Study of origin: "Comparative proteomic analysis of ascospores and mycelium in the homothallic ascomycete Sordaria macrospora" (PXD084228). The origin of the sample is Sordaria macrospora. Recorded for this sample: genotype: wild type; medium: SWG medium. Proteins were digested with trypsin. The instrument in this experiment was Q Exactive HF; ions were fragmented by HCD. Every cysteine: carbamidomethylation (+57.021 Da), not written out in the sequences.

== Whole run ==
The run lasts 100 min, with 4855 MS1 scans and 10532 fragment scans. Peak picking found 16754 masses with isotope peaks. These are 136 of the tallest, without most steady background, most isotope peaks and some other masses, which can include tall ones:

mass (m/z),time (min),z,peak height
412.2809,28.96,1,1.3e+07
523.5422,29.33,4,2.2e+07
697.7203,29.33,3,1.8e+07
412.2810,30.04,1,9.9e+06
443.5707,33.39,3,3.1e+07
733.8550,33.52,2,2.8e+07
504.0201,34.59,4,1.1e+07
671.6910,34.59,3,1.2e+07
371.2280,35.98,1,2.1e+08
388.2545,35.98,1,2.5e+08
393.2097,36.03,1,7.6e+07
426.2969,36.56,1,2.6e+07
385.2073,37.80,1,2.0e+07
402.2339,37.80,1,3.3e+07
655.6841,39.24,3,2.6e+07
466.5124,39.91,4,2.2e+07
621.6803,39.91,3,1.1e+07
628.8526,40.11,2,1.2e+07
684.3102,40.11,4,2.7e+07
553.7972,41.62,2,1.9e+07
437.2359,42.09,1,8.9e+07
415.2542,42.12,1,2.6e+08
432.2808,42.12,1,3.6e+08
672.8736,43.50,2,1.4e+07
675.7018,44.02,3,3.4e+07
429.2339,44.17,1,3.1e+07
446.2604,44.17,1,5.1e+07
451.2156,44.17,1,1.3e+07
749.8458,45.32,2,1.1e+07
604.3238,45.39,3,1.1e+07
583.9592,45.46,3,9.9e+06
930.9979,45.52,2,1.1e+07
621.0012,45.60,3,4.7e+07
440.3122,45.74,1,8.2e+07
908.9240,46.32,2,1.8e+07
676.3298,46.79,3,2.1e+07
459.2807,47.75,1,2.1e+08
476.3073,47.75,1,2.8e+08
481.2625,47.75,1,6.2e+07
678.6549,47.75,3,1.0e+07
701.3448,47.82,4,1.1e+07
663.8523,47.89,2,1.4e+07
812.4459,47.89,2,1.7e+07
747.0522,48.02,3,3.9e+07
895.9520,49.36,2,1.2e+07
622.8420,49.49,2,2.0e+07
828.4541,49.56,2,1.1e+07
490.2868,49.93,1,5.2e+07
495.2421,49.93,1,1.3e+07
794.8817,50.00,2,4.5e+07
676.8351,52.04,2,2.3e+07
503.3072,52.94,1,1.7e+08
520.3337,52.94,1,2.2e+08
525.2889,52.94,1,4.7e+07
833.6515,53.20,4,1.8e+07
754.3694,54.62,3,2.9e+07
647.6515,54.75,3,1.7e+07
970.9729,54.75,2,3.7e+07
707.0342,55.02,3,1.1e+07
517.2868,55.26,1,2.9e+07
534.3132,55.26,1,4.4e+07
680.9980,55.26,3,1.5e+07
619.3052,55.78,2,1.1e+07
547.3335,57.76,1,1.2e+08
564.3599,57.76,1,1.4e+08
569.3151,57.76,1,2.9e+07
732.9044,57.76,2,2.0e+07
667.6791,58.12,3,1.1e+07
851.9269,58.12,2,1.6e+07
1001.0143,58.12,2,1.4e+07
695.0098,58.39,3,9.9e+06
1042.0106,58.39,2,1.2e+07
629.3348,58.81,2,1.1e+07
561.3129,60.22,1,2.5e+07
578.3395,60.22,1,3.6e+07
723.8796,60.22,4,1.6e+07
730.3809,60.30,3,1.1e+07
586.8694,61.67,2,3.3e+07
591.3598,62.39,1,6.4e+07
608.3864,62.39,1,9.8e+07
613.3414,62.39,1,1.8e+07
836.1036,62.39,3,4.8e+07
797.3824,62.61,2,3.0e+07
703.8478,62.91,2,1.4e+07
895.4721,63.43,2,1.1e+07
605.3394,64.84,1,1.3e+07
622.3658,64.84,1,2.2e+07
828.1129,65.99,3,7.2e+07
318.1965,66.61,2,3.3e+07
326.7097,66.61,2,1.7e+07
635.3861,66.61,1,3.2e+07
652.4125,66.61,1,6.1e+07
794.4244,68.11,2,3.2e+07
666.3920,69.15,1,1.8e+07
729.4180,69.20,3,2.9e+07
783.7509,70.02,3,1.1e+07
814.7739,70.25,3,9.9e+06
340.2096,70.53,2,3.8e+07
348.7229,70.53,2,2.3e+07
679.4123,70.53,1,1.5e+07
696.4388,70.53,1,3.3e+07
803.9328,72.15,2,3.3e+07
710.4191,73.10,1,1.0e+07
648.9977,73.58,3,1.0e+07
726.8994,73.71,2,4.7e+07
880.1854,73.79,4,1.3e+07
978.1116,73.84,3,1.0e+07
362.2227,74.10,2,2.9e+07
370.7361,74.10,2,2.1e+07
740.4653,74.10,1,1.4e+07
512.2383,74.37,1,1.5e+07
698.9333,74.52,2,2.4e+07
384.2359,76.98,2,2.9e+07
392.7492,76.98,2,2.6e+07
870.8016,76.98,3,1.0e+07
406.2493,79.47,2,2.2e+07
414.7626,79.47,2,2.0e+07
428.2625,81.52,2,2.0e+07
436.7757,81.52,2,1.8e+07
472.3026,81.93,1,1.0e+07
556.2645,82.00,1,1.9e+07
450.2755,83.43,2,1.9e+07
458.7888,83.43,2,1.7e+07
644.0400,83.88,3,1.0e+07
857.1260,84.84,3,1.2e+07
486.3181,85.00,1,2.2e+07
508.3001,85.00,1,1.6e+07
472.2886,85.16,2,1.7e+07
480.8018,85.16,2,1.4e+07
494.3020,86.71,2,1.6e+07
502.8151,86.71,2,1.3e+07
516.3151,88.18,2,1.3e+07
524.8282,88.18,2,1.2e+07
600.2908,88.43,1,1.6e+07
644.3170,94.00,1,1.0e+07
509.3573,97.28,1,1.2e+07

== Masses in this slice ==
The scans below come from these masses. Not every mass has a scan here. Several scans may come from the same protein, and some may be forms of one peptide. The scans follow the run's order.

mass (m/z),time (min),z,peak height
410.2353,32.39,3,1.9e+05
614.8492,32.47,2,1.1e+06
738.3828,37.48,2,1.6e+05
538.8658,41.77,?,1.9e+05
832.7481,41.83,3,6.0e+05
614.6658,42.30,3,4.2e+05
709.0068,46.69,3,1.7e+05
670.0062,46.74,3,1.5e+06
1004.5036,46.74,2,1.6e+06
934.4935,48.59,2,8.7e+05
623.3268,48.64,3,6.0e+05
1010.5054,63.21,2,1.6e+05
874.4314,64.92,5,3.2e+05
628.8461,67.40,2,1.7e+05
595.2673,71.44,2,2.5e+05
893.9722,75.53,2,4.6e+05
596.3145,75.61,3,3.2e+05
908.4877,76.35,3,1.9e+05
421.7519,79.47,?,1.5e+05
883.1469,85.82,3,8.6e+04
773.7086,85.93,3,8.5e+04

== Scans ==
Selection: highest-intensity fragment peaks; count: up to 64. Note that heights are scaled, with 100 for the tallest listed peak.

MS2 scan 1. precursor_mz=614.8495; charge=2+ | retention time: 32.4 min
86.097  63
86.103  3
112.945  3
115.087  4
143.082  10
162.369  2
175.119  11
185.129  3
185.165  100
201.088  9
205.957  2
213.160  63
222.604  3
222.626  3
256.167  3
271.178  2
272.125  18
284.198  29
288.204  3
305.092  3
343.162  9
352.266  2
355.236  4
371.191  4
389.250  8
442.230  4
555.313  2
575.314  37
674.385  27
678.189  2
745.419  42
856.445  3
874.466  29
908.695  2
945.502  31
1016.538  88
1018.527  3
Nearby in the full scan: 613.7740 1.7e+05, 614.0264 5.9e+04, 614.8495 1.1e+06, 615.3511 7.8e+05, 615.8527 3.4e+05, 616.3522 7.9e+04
Rank 1: VIAAEAVGETLR
Probability correct: 0.99
Source protein: Phosphoribosylglycinamide synthetase C-domain domain-containing protein (SMACR_02248, A0A8S8ZEJ9)
Peak assignments:
a2	185.165
y10	1016.538
b2	213.160
imm. L/I	86.097
y7	745.419
y5	575.314
y9	945.502
y8	874.466
b3	284.198
y6	674.385
AAE internal	272.125
y1	175.119
AA internal	143.082
AE internal	201.088
AAEA internal	343.162
y3	389.250
AA-CO internal	115.087
b4	355.236
AEAV internal	371.191
y8-H2O	856.445
IA internal	185.129
IAA internal	256.167
y2	288.204
y2-NH3	271.178
b6	555.313

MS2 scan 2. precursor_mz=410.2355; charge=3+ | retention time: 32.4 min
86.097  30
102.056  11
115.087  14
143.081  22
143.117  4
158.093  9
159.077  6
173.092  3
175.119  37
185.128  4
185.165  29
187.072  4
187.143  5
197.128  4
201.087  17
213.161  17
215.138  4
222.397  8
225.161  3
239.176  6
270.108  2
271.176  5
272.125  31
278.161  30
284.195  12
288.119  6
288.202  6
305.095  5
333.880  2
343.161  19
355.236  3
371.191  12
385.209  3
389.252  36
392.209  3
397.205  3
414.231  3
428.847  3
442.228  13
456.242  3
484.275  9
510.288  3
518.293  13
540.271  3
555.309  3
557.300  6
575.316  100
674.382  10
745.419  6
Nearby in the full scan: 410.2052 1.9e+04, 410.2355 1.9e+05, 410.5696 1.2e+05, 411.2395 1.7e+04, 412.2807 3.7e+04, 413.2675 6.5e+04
Same neutral mass as scan 1, at another charge and at about the same time. Recurring here: scan 1's b4, b6, y1, y2, y3, y5, y6 and y7.
Rank 1: VIAAEAVGETLR
Probability correct: 0.99
Source protein: Phosphoribosylglycinamide synthetase C-domain domain-containing protein (SMACR_02248, A0A8S8ZEJ9)
Peak assignments:
y5	575.316
y1	175.119
y3	389.252
AAE internal	272.125
imm. L/I	86.097
a2	185.165
AA internal	143.081
AAEA internal	343.161
b2	213.161
AE internal	201.087
AA-CO internal	115.087
y4	518.293
b3	284.195
AEAV internal	371.191
imm. E	102.056
y6	674.382
b5	484.275
y1-NH3	158.093
y2	288.202
y7	745.419
y5-H2O	557.300
GE-CO internal	159.077
GET internal	288.119
TL-CO internal	187.143
y2-NH3	271.176
TL-H2O internal	197.128
GE internal	187.072
IA internal	185.128
TL internal	215.138
b6	555.309
AE-CO internal	173.092
IAAE internal	385.209
b4	355.236
GET-H2O internal	270.108

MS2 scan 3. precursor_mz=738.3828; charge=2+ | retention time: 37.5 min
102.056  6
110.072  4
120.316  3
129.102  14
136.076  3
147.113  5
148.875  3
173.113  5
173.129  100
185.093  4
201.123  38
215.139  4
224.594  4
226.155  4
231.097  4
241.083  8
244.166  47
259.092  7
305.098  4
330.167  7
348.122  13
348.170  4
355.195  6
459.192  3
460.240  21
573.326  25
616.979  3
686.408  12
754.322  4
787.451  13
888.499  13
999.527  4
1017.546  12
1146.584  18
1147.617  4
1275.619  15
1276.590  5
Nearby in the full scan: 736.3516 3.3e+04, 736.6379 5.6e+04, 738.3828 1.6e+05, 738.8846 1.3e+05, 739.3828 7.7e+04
Rank 1: SLEEETTILSEPK
Probability correct: 0.99
Source protein: GB1/RHD3-type G domain-containing protein (SEY1, A0A8S8ZF01)
Peak assignments:
a2	173.129
y2	244.166
b2	201.123
y5	573.326
y4	460.240
y10	1146.584
y11	1275.619
y1-H2O	129.102
y8	888.499
y7	787.451
y6	686.408
y9	1017.546
EE-H2O internal	241.083
b3	330.167
EE internal	259.092
y3-H2O	355.195
imm. E	102.056
y1	147.113
TI internal	215.139
ET internal	231.097
y2-H2O	226.155
y9-H2O	999.527

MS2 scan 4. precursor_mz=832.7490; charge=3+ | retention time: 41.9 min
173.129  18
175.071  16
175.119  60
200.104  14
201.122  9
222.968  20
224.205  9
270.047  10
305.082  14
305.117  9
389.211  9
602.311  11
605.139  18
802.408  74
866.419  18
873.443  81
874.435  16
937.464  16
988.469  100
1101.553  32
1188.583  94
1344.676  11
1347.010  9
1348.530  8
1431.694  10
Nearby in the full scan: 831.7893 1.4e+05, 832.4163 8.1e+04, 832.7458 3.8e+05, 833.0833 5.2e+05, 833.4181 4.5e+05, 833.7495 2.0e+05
Rank 1: SSADKLTYAQSGVSIDAGNELVDR
Probability correct: 0.99
Source protein: Phosphoribosylglycinamide synthetase C-domain domain-containing protein (SMACR_02248, A0A8S8ZEJ9)
Peak assignments:
y9	988.469
y11	1188.583
y8	873.443
y7	802.408
y1	175.119
y10	1101.553
SI-CO internal	173.129
b8	866.419
b9	937.464
b2	175.071
AQ internal	200.104
y13	1344.676
b6	602.311
y14	1431.694
y3	389.211
SI internal	201.122

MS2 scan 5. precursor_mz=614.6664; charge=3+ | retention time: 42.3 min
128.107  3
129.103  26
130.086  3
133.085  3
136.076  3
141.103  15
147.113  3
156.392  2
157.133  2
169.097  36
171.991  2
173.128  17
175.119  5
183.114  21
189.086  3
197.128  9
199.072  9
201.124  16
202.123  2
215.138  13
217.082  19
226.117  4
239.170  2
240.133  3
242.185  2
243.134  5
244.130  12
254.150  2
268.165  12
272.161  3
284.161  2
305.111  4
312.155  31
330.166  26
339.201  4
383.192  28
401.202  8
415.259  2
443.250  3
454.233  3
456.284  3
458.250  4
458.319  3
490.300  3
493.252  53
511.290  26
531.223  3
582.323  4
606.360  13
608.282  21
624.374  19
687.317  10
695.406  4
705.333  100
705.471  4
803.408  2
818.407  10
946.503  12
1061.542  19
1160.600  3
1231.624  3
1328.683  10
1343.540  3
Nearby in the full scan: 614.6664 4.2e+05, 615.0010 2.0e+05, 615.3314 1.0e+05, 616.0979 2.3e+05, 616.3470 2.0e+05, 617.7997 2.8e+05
Rank 1: LSEIAPAVDKIPN(deam)GFNR
Probability correct: 0.99
Source protein: Rho-GTPase-activating protein 8 (SMACR_06590, A0A8S9A0T3)
Peak assignments:
y6	705.333
y4	493.252
AP internal	169.097
b3-H2O	312.155
PAVD internal	383.192
b3	330.166
PAVDK internal	511.290
y5	608.282
b2-H2O	183.114
PAVDKI internal	624.374
y9	1061.542
SE internal	217.082
a2	173.128
b2	201.124
AP-CO internal	141.103
EI-CO internal	215.138
PAV internal	268.165
y8	946.503
DK internal	244.130
y7	818.407
y12	1328.683
SE-H2O internal	199.072
y7-NH3²⁺	401.202
EI internal	243.134
y1	175.119
APAV internal	339.201
y11	1231.624
SE-CO internal	189.086
VDKI internal	456.284
APA internal	240.133
PN(deam)GFN internal	531.223
b4	443.250
y10	1160.600
KI internal	242.185

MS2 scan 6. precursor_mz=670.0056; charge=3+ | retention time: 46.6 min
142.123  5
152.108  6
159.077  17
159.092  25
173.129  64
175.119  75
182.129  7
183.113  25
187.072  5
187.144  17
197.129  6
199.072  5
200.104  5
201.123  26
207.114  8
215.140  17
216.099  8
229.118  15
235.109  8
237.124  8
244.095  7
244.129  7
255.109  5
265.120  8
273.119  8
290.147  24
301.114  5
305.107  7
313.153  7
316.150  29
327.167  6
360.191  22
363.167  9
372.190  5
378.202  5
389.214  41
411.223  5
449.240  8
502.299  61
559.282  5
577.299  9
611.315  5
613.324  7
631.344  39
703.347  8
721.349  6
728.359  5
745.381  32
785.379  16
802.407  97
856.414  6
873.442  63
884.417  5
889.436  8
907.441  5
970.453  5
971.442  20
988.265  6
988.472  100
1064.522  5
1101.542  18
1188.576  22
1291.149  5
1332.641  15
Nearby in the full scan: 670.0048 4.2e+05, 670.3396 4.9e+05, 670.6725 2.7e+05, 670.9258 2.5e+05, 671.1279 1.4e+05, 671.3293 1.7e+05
Compared with scan 4, the neutral mass is about 488.23 Da lighter. Recurring here: scan 4's y1, y3, y7, y8, y9, y10 and y11. Shifted by that mass: that scan's b9 to 449.240 (b4 here).
Rank 1: LTYAQSGVSIDAGNELVDR
Probability correct: 0.99
Source protein: Phosphoribosylglycinamide synthetase C-domain domain-containing protein (SMACR_02248, A0A8S8ZEJ9)
Peak assignments:
y9	988.472
y7	802.407
y1	175.119
SI-CO internal	173.129
y8	873.442
y4	502.299
y3	389.214
y5	631.344
y6	745.381
SID internal	316.150
SI internal	201.123
SI-H2O internal	183.113
y2	290.147
b3-H2O	360.191
y11	1188.576
y9-NH3	971.442
y10	1101.542
b2	215.140
a2	187.144
DA-CO internal	159.077
y7-NH3	785.379
ID internal	229.118
YAQ internal	363.167
b5	577.299
y2-NH3	273.119
b7-H2O	703.347
b4	449.240
YA internal	235.109
TY-CO internal	237.124
QS internal	216.099
YA-CO internal	207.114
b9-H2O	889.436
TY internal	265.120
SGV internal	244.129
y5-H2O	613.324
NE internal	244.095
y8-NH3	856.414
b2-H2O	197.129
b7	721.349
y6-NH3	728.359
GNE internal	301.114
b9	907.441
y3-NH3	372.190
DA internal	187.072
AQ internal	200.104
b5-H2O	559.282
b3	378.202
y9-H2O	970.453

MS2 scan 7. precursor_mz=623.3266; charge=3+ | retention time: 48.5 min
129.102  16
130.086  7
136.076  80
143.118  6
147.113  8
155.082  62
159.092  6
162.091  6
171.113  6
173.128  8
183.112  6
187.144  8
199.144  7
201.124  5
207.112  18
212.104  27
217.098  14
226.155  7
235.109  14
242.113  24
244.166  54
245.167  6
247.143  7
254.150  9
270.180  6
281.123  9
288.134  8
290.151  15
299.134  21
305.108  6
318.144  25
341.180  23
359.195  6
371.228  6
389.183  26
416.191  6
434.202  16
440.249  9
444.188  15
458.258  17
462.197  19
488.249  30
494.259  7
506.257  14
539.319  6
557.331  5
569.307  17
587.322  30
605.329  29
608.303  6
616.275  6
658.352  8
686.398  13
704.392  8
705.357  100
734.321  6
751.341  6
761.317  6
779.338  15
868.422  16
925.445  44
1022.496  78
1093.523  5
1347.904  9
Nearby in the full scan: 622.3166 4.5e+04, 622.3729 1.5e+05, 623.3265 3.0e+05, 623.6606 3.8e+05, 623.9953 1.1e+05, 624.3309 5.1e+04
Rank 1: FSATVVVAAPGYPNSYPK
Probability correct: 0.99
Source protein: Phosphoribosylglycinamide synthetase C-domain domain-containing protein (SMACR_02248, A0A8S8ZEJ9)
Peak assignments:
y6	705.357
imm. Y	136.076
y9	1022.496
PG internal	155.082
y2	244.166
y8	925.445
b6-H2O	587.322
b5-H2O	488.249
b6	605.329
PN internal	212.104
b4-H2O	389.183
PGY internal	318.144
PNS internal	299.134
YPNS internal	462.197
a2	207.112
y1-H2O	129.102
y7	868.422
b5	506.257
b2	235.109
b2-H2O	217.098
b7-H2O	686.398
PNS-H2O internal	281.123
b3-H2O	288.134
TV-CO internal	173.128
y1	147.113
b7	704.392
y2-H2O	226.155
VV internal	199.144
y1-NH3	130.086
y4	494.259
VVA internal	270.180
VA internal	171.113
y5	608.303
VA-CO internal	143.118
PGYPNS internal	616.275
ATVV internal	371.228
SATV internal	359.195
TV-H2O internal	183.112
y10	1093.523
TV internal	201.124

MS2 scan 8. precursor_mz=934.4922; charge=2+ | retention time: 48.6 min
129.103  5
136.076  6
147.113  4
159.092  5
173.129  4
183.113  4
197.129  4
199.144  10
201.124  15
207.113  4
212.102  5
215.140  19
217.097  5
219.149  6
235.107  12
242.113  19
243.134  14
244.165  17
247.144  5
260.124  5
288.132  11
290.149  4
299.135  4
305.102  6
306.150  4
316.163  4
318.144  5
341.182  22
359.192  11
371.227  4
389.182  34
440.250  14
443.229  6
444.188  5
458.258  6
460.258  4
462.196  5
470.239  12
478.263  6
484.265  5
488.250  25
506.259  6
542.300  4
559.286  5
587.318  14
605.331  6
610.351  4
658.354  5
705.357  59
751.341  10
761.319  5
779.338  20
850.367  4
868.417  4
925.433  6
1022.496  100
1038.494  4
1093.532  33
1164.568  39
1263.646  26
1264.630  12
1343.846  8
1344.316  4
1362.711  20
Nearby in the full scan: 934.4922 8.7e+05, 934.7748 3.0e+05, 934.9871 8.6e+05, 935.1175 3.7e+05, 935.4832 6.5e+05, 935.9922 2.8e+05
The same neutral mass as scan 7, in a different charge state and at about the same time. Shared peaks include that scan's b6, y1, y2, y6, y7, y8, y9 and y10.
Rank 1: FSATVVVAAPGYPNSYPK
Probability correct: 0.90
Source protein: Phosphoribosylglycinamide synthetase C-domain domain-containing protein (SMACR_02248, A0A8S8ZEJ9)
Peak assignments:
y9	1022.496
y6	705.357
y11	1164.568
b4-H2O	389.182
y10	1093.532
y12	1263.646
b5-H2O	488.250
y13	1362.711
SAT-H2O internal	242.113
y2	244.165
TV internal	201.124
b6-H2O	587.318
b2	235.107
SATV internal	359.192
b3-H2O	288.132
VV internal	199.144
y8	925.433
a5	478.263
imm. Y	136.076
b6	605.331
b5	506.259
PN internal	212.102
YPNS internal	462.196
b2-H2O	217.097
y1-H2O	129.103
SAT internal	260.124
PGY internal	318.144
PNS internal	299.135
TV-H2O internal	183.113
ATVV internal	371.227
y1	147.113
TV-CO internal	173.129
a2	207.113
y7	868.417
b3	306.150

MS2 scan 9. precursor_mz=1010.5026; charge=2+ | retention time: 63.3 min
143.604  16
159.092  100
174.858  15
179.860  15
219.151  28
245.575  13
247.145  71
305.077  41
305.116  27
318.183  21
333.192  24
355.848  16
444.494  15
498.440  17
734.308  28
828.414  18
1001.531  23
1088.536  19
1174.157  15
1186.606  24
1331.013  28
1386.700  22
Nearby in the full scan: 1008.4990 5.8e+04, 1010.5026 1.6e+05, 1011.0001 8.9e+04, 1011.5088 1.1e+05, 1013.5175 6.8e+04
Rank 1: VFAWSNEGQALNEQLWK
Probability correct: 0.90
Source protein: mRNA decay factor PAT1 domain-containing protein (SMACR_04662, A0A8S8ZVE5)
Peak assignments:
imm. W	159.092
b2	247.145
a2	219.151
y10	1186.606
y2	333.192
y8	1001.531
b3	318.183

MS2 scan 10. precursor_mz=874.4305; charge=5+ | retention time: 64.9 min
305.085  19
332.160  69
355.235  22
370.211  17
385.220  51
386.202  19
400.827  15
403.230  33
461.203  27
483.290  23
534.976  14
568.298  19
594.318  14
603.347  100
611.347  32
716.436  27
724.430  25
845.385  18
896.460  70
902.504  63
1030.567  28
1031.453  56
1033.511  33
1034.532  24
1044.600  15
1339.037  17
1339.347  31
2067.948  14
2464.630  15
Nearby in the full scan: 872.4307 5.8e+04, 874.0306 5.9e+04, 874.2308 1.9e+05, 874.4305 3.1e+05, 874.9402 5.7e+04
Rank 1: IQLQQLVAATGNPNEHGTDESLAEDFYYQVHSQIQAGHR picked at isotope +3
Probability correct: 0.50
Source protein: mRNA decay factor PAT1 domain-containing protein (SMACR_04662, A0A8S8ZVE5), if the peptide is right
Peak assignments:
y8	896.460
y9	1033.511
b5	611.347
b6	724.430
b4	483.290
b3	355.235
y5	568.298
b5-NH3	594.318

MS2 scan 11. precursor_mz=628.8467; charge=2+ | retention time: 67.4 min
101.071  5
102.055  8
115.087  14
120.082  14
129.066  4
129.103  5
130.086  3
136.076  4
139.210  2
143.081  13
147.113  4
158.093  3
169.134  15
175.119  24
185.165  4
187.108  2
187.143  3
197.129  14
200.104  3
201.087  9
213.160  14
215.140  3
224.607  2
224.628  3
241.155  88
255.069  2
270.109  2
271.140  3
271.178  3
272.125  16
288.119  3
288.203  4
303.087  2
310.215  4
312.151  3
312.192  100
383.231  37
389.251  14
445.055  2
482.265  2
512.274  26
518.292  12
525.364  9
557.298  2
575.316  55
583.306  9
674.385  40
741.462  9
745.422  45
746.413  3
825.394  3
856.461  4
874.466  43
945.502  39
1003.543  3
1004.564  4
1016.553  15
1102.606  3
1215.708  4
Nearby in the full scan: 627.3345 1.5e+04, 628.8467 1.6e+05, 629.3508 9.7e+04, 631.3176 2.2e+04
Compared with scan 2, this peptide measures about 27.99 Da heavier. The peaks in common include that scan's y1, y2, y3, y4, y5, y6 and y7. Moved by the same mass: that scan's b2 to 241.155, b3 to 312.192, b4 to 383.231, b5 to 512.274, b6 to 583.306.
Rank 1: (fo)-VIAAEAVGETLR
Probability correct: 0.90
Source protein: Phosphoribosylglycinamide synthetase C-domain domain-containing protein (SMACR_02248, A0A8S8ZEJ9)
Peak assignments:
b3	312.192
b2	241.155
y5	575.316
y7	745.422
y8	874.466
y6	674.385
y9	945.502
b4	383.231
b5	512.274
y1	175.119
AAE internal	272.125
AA-CO internal	115.087
a2	213.160
y3	389.251
TL-H2O internal	197.129
AA internal	143.081
y4	518.292
b6	583.306
AE internal	201.087
imm. E	102.055
y2	288.203
y8-H2O	856.461
TL-CO internal	187.143
y1-NH3	158.093
TL internal	215.140
y2-NH3	271.178
GET internal	288.119
GET-H2O internal	270.109

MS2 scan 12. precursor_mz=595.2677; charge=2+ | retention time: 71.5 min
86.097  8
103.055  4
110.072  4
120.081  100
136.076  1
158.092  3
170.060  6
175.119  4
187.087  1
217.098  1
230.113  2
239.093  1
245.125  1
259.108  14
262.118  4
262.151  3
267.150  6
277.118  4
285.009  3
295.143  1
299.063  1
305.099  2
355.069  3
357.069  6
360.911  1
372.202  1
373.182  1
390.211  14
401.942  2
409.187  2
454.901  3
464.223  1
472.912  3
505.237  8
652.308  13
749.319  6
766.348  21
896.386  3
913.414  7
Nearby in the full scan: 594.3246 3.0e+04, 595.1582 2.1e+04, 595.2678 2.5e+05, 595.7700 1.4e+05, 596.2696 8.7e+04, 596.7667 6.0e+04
Rank 1: (ac)-SFFNFDQSR
Probability correct: 0.99
Source protein: mRNA decay factor PAT1 domain-containing protein (SMACR_04662, A0A8S8ZVE5)
Peak assignments:
imm. F	120.081
y6	766.348
y3	390.211
b2-H2O	259.108
y5	652.308
y4	505.237
y7	913.414
y6-NH3	749.319
FF-CO internal	267.150
FN internal	262.118
b2	277.118
y1	175.119
y7-NH3	896.386
y2	262.151
y1-NH3	158.092
FFN internal	409.187
y2-NH3	245.125
y3-NH3	373.182
y3-H2O	372.202
FF internal	295.143

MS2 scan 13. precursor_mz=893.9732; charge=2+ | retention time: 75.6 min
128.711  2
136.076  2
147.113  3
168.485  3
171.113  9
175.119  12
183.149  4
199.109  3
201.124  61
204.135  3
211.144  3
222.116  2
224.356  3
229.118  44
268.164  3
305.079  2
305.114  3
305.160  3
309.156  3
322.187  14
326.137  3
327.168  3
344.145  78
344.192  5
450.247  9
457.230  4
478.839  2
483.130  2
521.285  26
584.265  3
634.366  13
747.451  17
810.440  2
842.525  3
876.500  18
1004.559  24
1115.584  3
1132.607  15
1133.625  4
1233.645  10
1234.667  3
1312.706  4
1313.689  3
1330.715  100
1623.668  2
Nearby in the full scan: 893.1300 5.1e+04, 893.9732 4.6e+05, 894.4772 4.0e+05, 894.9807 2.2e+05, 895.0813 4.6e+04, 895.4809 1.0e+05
Rank 1: DLDLPTQQELLAQFR
Probability correct: 0.99
Source protein: GB1/RHD3-type G domain-containing protein (SEY1, A0A8S8ZF01)
Peak assignments:
y11	1330.715
b3	344.145
a2	201.124
b2	229.118
y4	521.285
y8	1004.559
y7	876.500
y6	747.451
y9	1132.607
y2	322.187
y5	634.366
y1	175.119
y10	1233.645
y3	450.247
PT-CO internal	171.113
LP-CO internal	183.149
b4	457.230
y11-H2O	1312.706
PTQ internal	327.168
PTQ-H2O internal	309.156
PT internal	199.109
b3-H2O	326.137
PTQQE internal	584.265
y11-NH3	1313.689
LP internal	211.144
y2-NH3	305.160
y9-NH3	1115.584

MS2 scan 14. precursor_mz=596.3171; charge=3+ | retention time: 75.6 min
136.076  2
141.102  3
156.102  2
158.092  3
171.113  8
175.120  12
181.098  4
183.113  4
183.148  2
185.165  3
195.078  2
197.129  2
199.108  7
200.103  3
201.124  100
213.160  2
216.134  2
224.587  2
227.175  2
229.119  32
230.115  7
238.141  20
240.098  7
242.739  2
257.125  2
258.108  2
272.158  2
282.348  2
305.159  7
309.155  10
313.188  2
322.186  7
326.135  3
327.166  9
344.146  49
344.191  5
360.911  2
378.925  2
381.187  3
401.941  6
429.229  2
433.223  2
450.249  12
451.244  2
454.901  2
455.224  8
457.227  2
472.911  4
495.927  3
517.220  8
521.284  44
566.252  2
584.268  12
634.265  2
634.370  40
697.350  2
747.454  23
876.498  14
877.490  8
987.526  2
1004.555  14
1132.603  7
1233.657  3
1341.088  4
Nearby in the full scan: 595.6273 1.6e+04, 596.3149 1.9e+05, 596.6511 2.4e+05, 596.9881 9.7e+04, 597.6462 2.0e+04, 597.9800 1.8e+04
The same neutral mass as scan 13, in a different charge state and at about the same time. Recurring here: that scan's y3, y4, y5, y6, y7, y8, y9 and y10.
Rank 1: DLDLPTQQELLAQFR
Probability correct: 0.99
Source protein: GB1/RHD3-type G domain-containing protein (SEY1, A0A8S8ZF01)
Peak assignments:
a2	201.124
b3	344.146
y4	521.284
y5	634.370
b2	229.119
y6	747.454
y7	876.498
y8	1004.555
y1	175.120
y3	450.249
PTQQE internal	584.268
PTQ-H2O internal	309.155
PTQ internal	327.166
PTQQ internal	455.224
PT-CO internal	171.113
PT internal	199.108
QE-H2O internal	240.098
y2	322.186
TQ internal	230.115
y9	1132.603
y2-NH3	305.159
PT-H2O internal	181.098
y10	1233.657
b3-H2O	326.135
AQ internal	200.103
y1-NH3	158.092
QE internal	258.108
y8-NH3	987.526
PTQQEL internal	697.350
b4	457.227
y3-NH3	433.223
QQ internal	257.125
LL internal	227.175
LAQ internal	313.188

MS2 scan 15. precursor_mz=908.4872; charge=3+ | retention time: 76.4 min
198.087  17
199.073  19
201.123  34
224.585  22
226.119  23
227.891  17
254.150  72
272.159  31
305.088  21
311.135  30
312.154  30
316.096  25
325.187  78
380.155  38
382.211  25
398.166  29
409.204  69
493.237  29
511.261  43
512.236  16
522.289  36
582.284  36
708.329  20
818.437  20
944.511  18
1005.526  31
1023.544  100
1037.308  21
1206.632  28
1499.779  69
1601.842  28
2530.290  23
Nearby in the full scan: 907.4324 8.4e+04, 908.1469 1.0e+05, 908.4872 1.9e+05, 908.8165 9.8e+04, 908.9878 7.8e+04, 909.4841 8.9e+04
Rank 1: EAQSLAIPGVAWSNFKPQYLIFDK picked at isotope +1
Probability correct: 0.60
Source protein: GB1/RHD3-type G domain-containing protein (SEY1, A0A8S8ZF01), if the peptide is right
Peak assignments:
y8	1023.544
PGVA internal	325.187
PGV internal	254.150
y3	409.204
y12	1499.779
PGVAW internal	511.261
b6-H2O	582.284
y4	522.289
SL internal	201.123
SLA internal	272.159
y17²⁺	1005.526
b3-H2O	311.135
b4-H2O	398.166
PQ internal	226.119
b5-NH3	512.236

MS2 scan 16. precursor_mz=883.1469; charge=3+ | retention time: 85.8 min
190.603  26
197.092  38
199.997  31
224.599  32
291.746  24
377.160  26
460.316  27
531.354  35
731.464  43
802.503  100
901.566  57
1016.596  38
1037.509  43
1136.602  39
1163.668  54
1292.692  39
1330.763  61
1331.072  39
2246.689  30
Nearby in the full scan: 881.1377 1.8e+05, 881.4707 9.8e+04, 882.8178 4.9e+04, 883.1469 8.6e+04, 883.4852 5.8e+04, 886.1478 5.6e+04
Rank 1: VNN(deam)GKPPSLEVFAEFDVATVASLLK picked at isotope +1
Probability correct: 0.85
Close rivals: VN(deam)NGKPPSLEVFAEFDVATVASLLK picked at isotope +1, probability 0.05
Source protein: Rho-GTPase-activating protein 8 (SMACR_06590, A0A8S9A0T3)
Peak assignments, assuming the first:
y8	802.503
y9	901.566
y11	1163.668
y7	731.464
b10	1037.509
y12	1292.692
b11	1136.602
y10	1016.596
b2-NH3	197.092
y5	531.354
y4	460.316

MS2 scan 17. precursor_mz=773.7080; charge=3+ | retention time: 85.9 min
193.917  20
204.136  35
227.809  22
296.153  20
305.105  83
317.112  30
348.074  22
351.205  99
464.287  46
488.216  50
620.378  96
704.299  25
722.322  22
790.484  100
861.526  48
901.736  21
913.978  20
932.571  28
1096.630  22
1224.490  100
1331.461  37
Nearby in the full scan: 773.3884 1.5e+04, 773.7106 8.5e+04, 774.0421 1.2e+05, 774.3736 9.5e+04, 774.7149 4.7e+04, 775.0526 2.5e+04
Rank 1: PGFADSFWSNDYAAGLGVLFGK
Probability correct: 0.90
Source protein: Rho-GTPase-activating protein 8 (SMACR_06590, A0A8S9A0T3)
Peak assignments:
y8	790.484
b11	1224.490
y3	351.205
y6	620.378
b5	488.216
y9	861.526
y4	464.287
y2	204.136
SND internal	317.112
y10	932.571
b7-H2O	704.299
b7	722.322

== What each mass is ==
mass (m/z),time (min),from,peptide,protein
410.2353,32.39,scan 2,VIAAEAVGETLR,Phosphoribosylglycinamide synthetase C-domain domain-containing protein (A0A8S8ZEJ9)
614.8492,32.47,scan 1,VIAAEAVGETLR,Phosphoribosylglycinamide synthetase C-domain domain-containing protein (A0A8S8ZEJ9)
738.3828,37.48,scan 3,SLEEETTILSEPK,SEY1
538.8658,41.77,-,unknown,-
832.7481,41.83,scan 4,SSADKLTYAQSGVSIDAGNELVDR,Phosphoribosylglycinamide synthetase C-domain domain-containing protein (A0A8S8ZEJ9)
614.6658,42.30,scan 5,LSEIAPAVDKIPN(deam)GFNR,Rho-GTPase-activating protein 8 (A0A8S9A0T3)
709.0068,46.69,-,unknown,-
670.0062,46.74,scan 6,LTYAQSGVSIDAGNELVDR,Phosphoribosylglycinamide synthetase C-domain domain-containing protein (A0A8S8ZEJ9)
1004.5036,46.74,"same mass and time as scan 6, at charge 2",LTYAQSGVSIDAGNELVDR,Phosphoribosylglycinamide synthetase C-domain domain-containing protein (A0A8S8ZEJ9)
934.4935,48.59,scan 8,FSATVVVAAPGYPNSYPK,Phosphoribosylglycinamide synthetase C-domain domain-containing protein (A0A8S8ZEJ9)
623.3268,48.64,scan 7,FSATVVVAAPGYPNSYPK,Phosphoribosylglycinamide synthetase C-domain domain-containing protein (A0A8S8ZEJ9)
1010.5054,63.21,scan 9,VFAWSNEGQALNEQLWK,mRNA decay factor PAT1 domain-containing protein (A0A8S8ZVE5)
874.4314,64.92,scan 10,IQLQQLVAATGNPNEHGTDESLAEDFYYQVHSQIQAGHR picked at isotope +3 (uncertain),"mRNA decay factor PAT1 domain-containing protein (A0A8S8ZVE5), if the peptide is right"
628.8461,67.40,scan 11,(fo)-VIAAEAVGETLR,Phosphoribosylglycinamide synthetase C-domain domain-containing protein (A0A8S8ZEJ9)
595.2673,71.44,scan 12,(ac)-SFFNFDQSR,mRNA decay factor PAT1 domain-containing protein (A0A8S8ZVE5)
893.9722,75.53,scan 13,DLDLPTQQELLAQFR,SEY1
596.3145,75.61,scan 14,DLDLPTQQELLAQFR,SEY1
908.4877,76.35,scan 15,EAQSLAIPGVAWSNFKPQYLIFDK picked at isotope +1 (uncertain),"SEY1, if the peptide is right"
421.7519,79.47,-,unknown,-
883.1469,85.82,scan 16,VNN(deam)GKPPSLEVFAEFDVATVASLLK picked at isotope +1,Rho-GTPase-activating protein 8 (A0A8S9A0T3)
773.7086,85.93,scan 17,PGFADSFWSNDYAAGLGVLFGK,Rho-GTPase-activating protein 8 (A0A8S9A0T3)

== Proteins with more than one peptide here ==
- Scans 1, 2, 4, 6, 7, 8 and 11: 4 peptides of Phosphoribosylglycinamide synthetase C-domain domain-containing protein (SMACR_02248, A0A8S8ZEJ9). These scans cover residues 73-90, 124-135 and 169-192 of its 245 residues.
- Scans 3, 13 and 14: 2 peptides of GB1/RHD3-type G domain-containing protein (SEY1, A0A8S8ZF01). These scans cover residues 313-327 and 702-714 of its 861 residues. Scan 15 may belong here too.
- Scans 5, 16 and 17: 3 peptides of Rho-GTPase-activating protein 8 (SMACR_06590, A0A8S9A0T3). These scans cover residues 2-23, 52-68 and 529-553 of its 879 residues.
- Scans 9 and 12: 2 peptides of mRNA decay factor PAT1 domain-containing protein (SMACR_04662, A0A8S8ZVE5). These scans cover residues 2-10 and 572-588 of its 833 residues. Scan 10 may belong here too.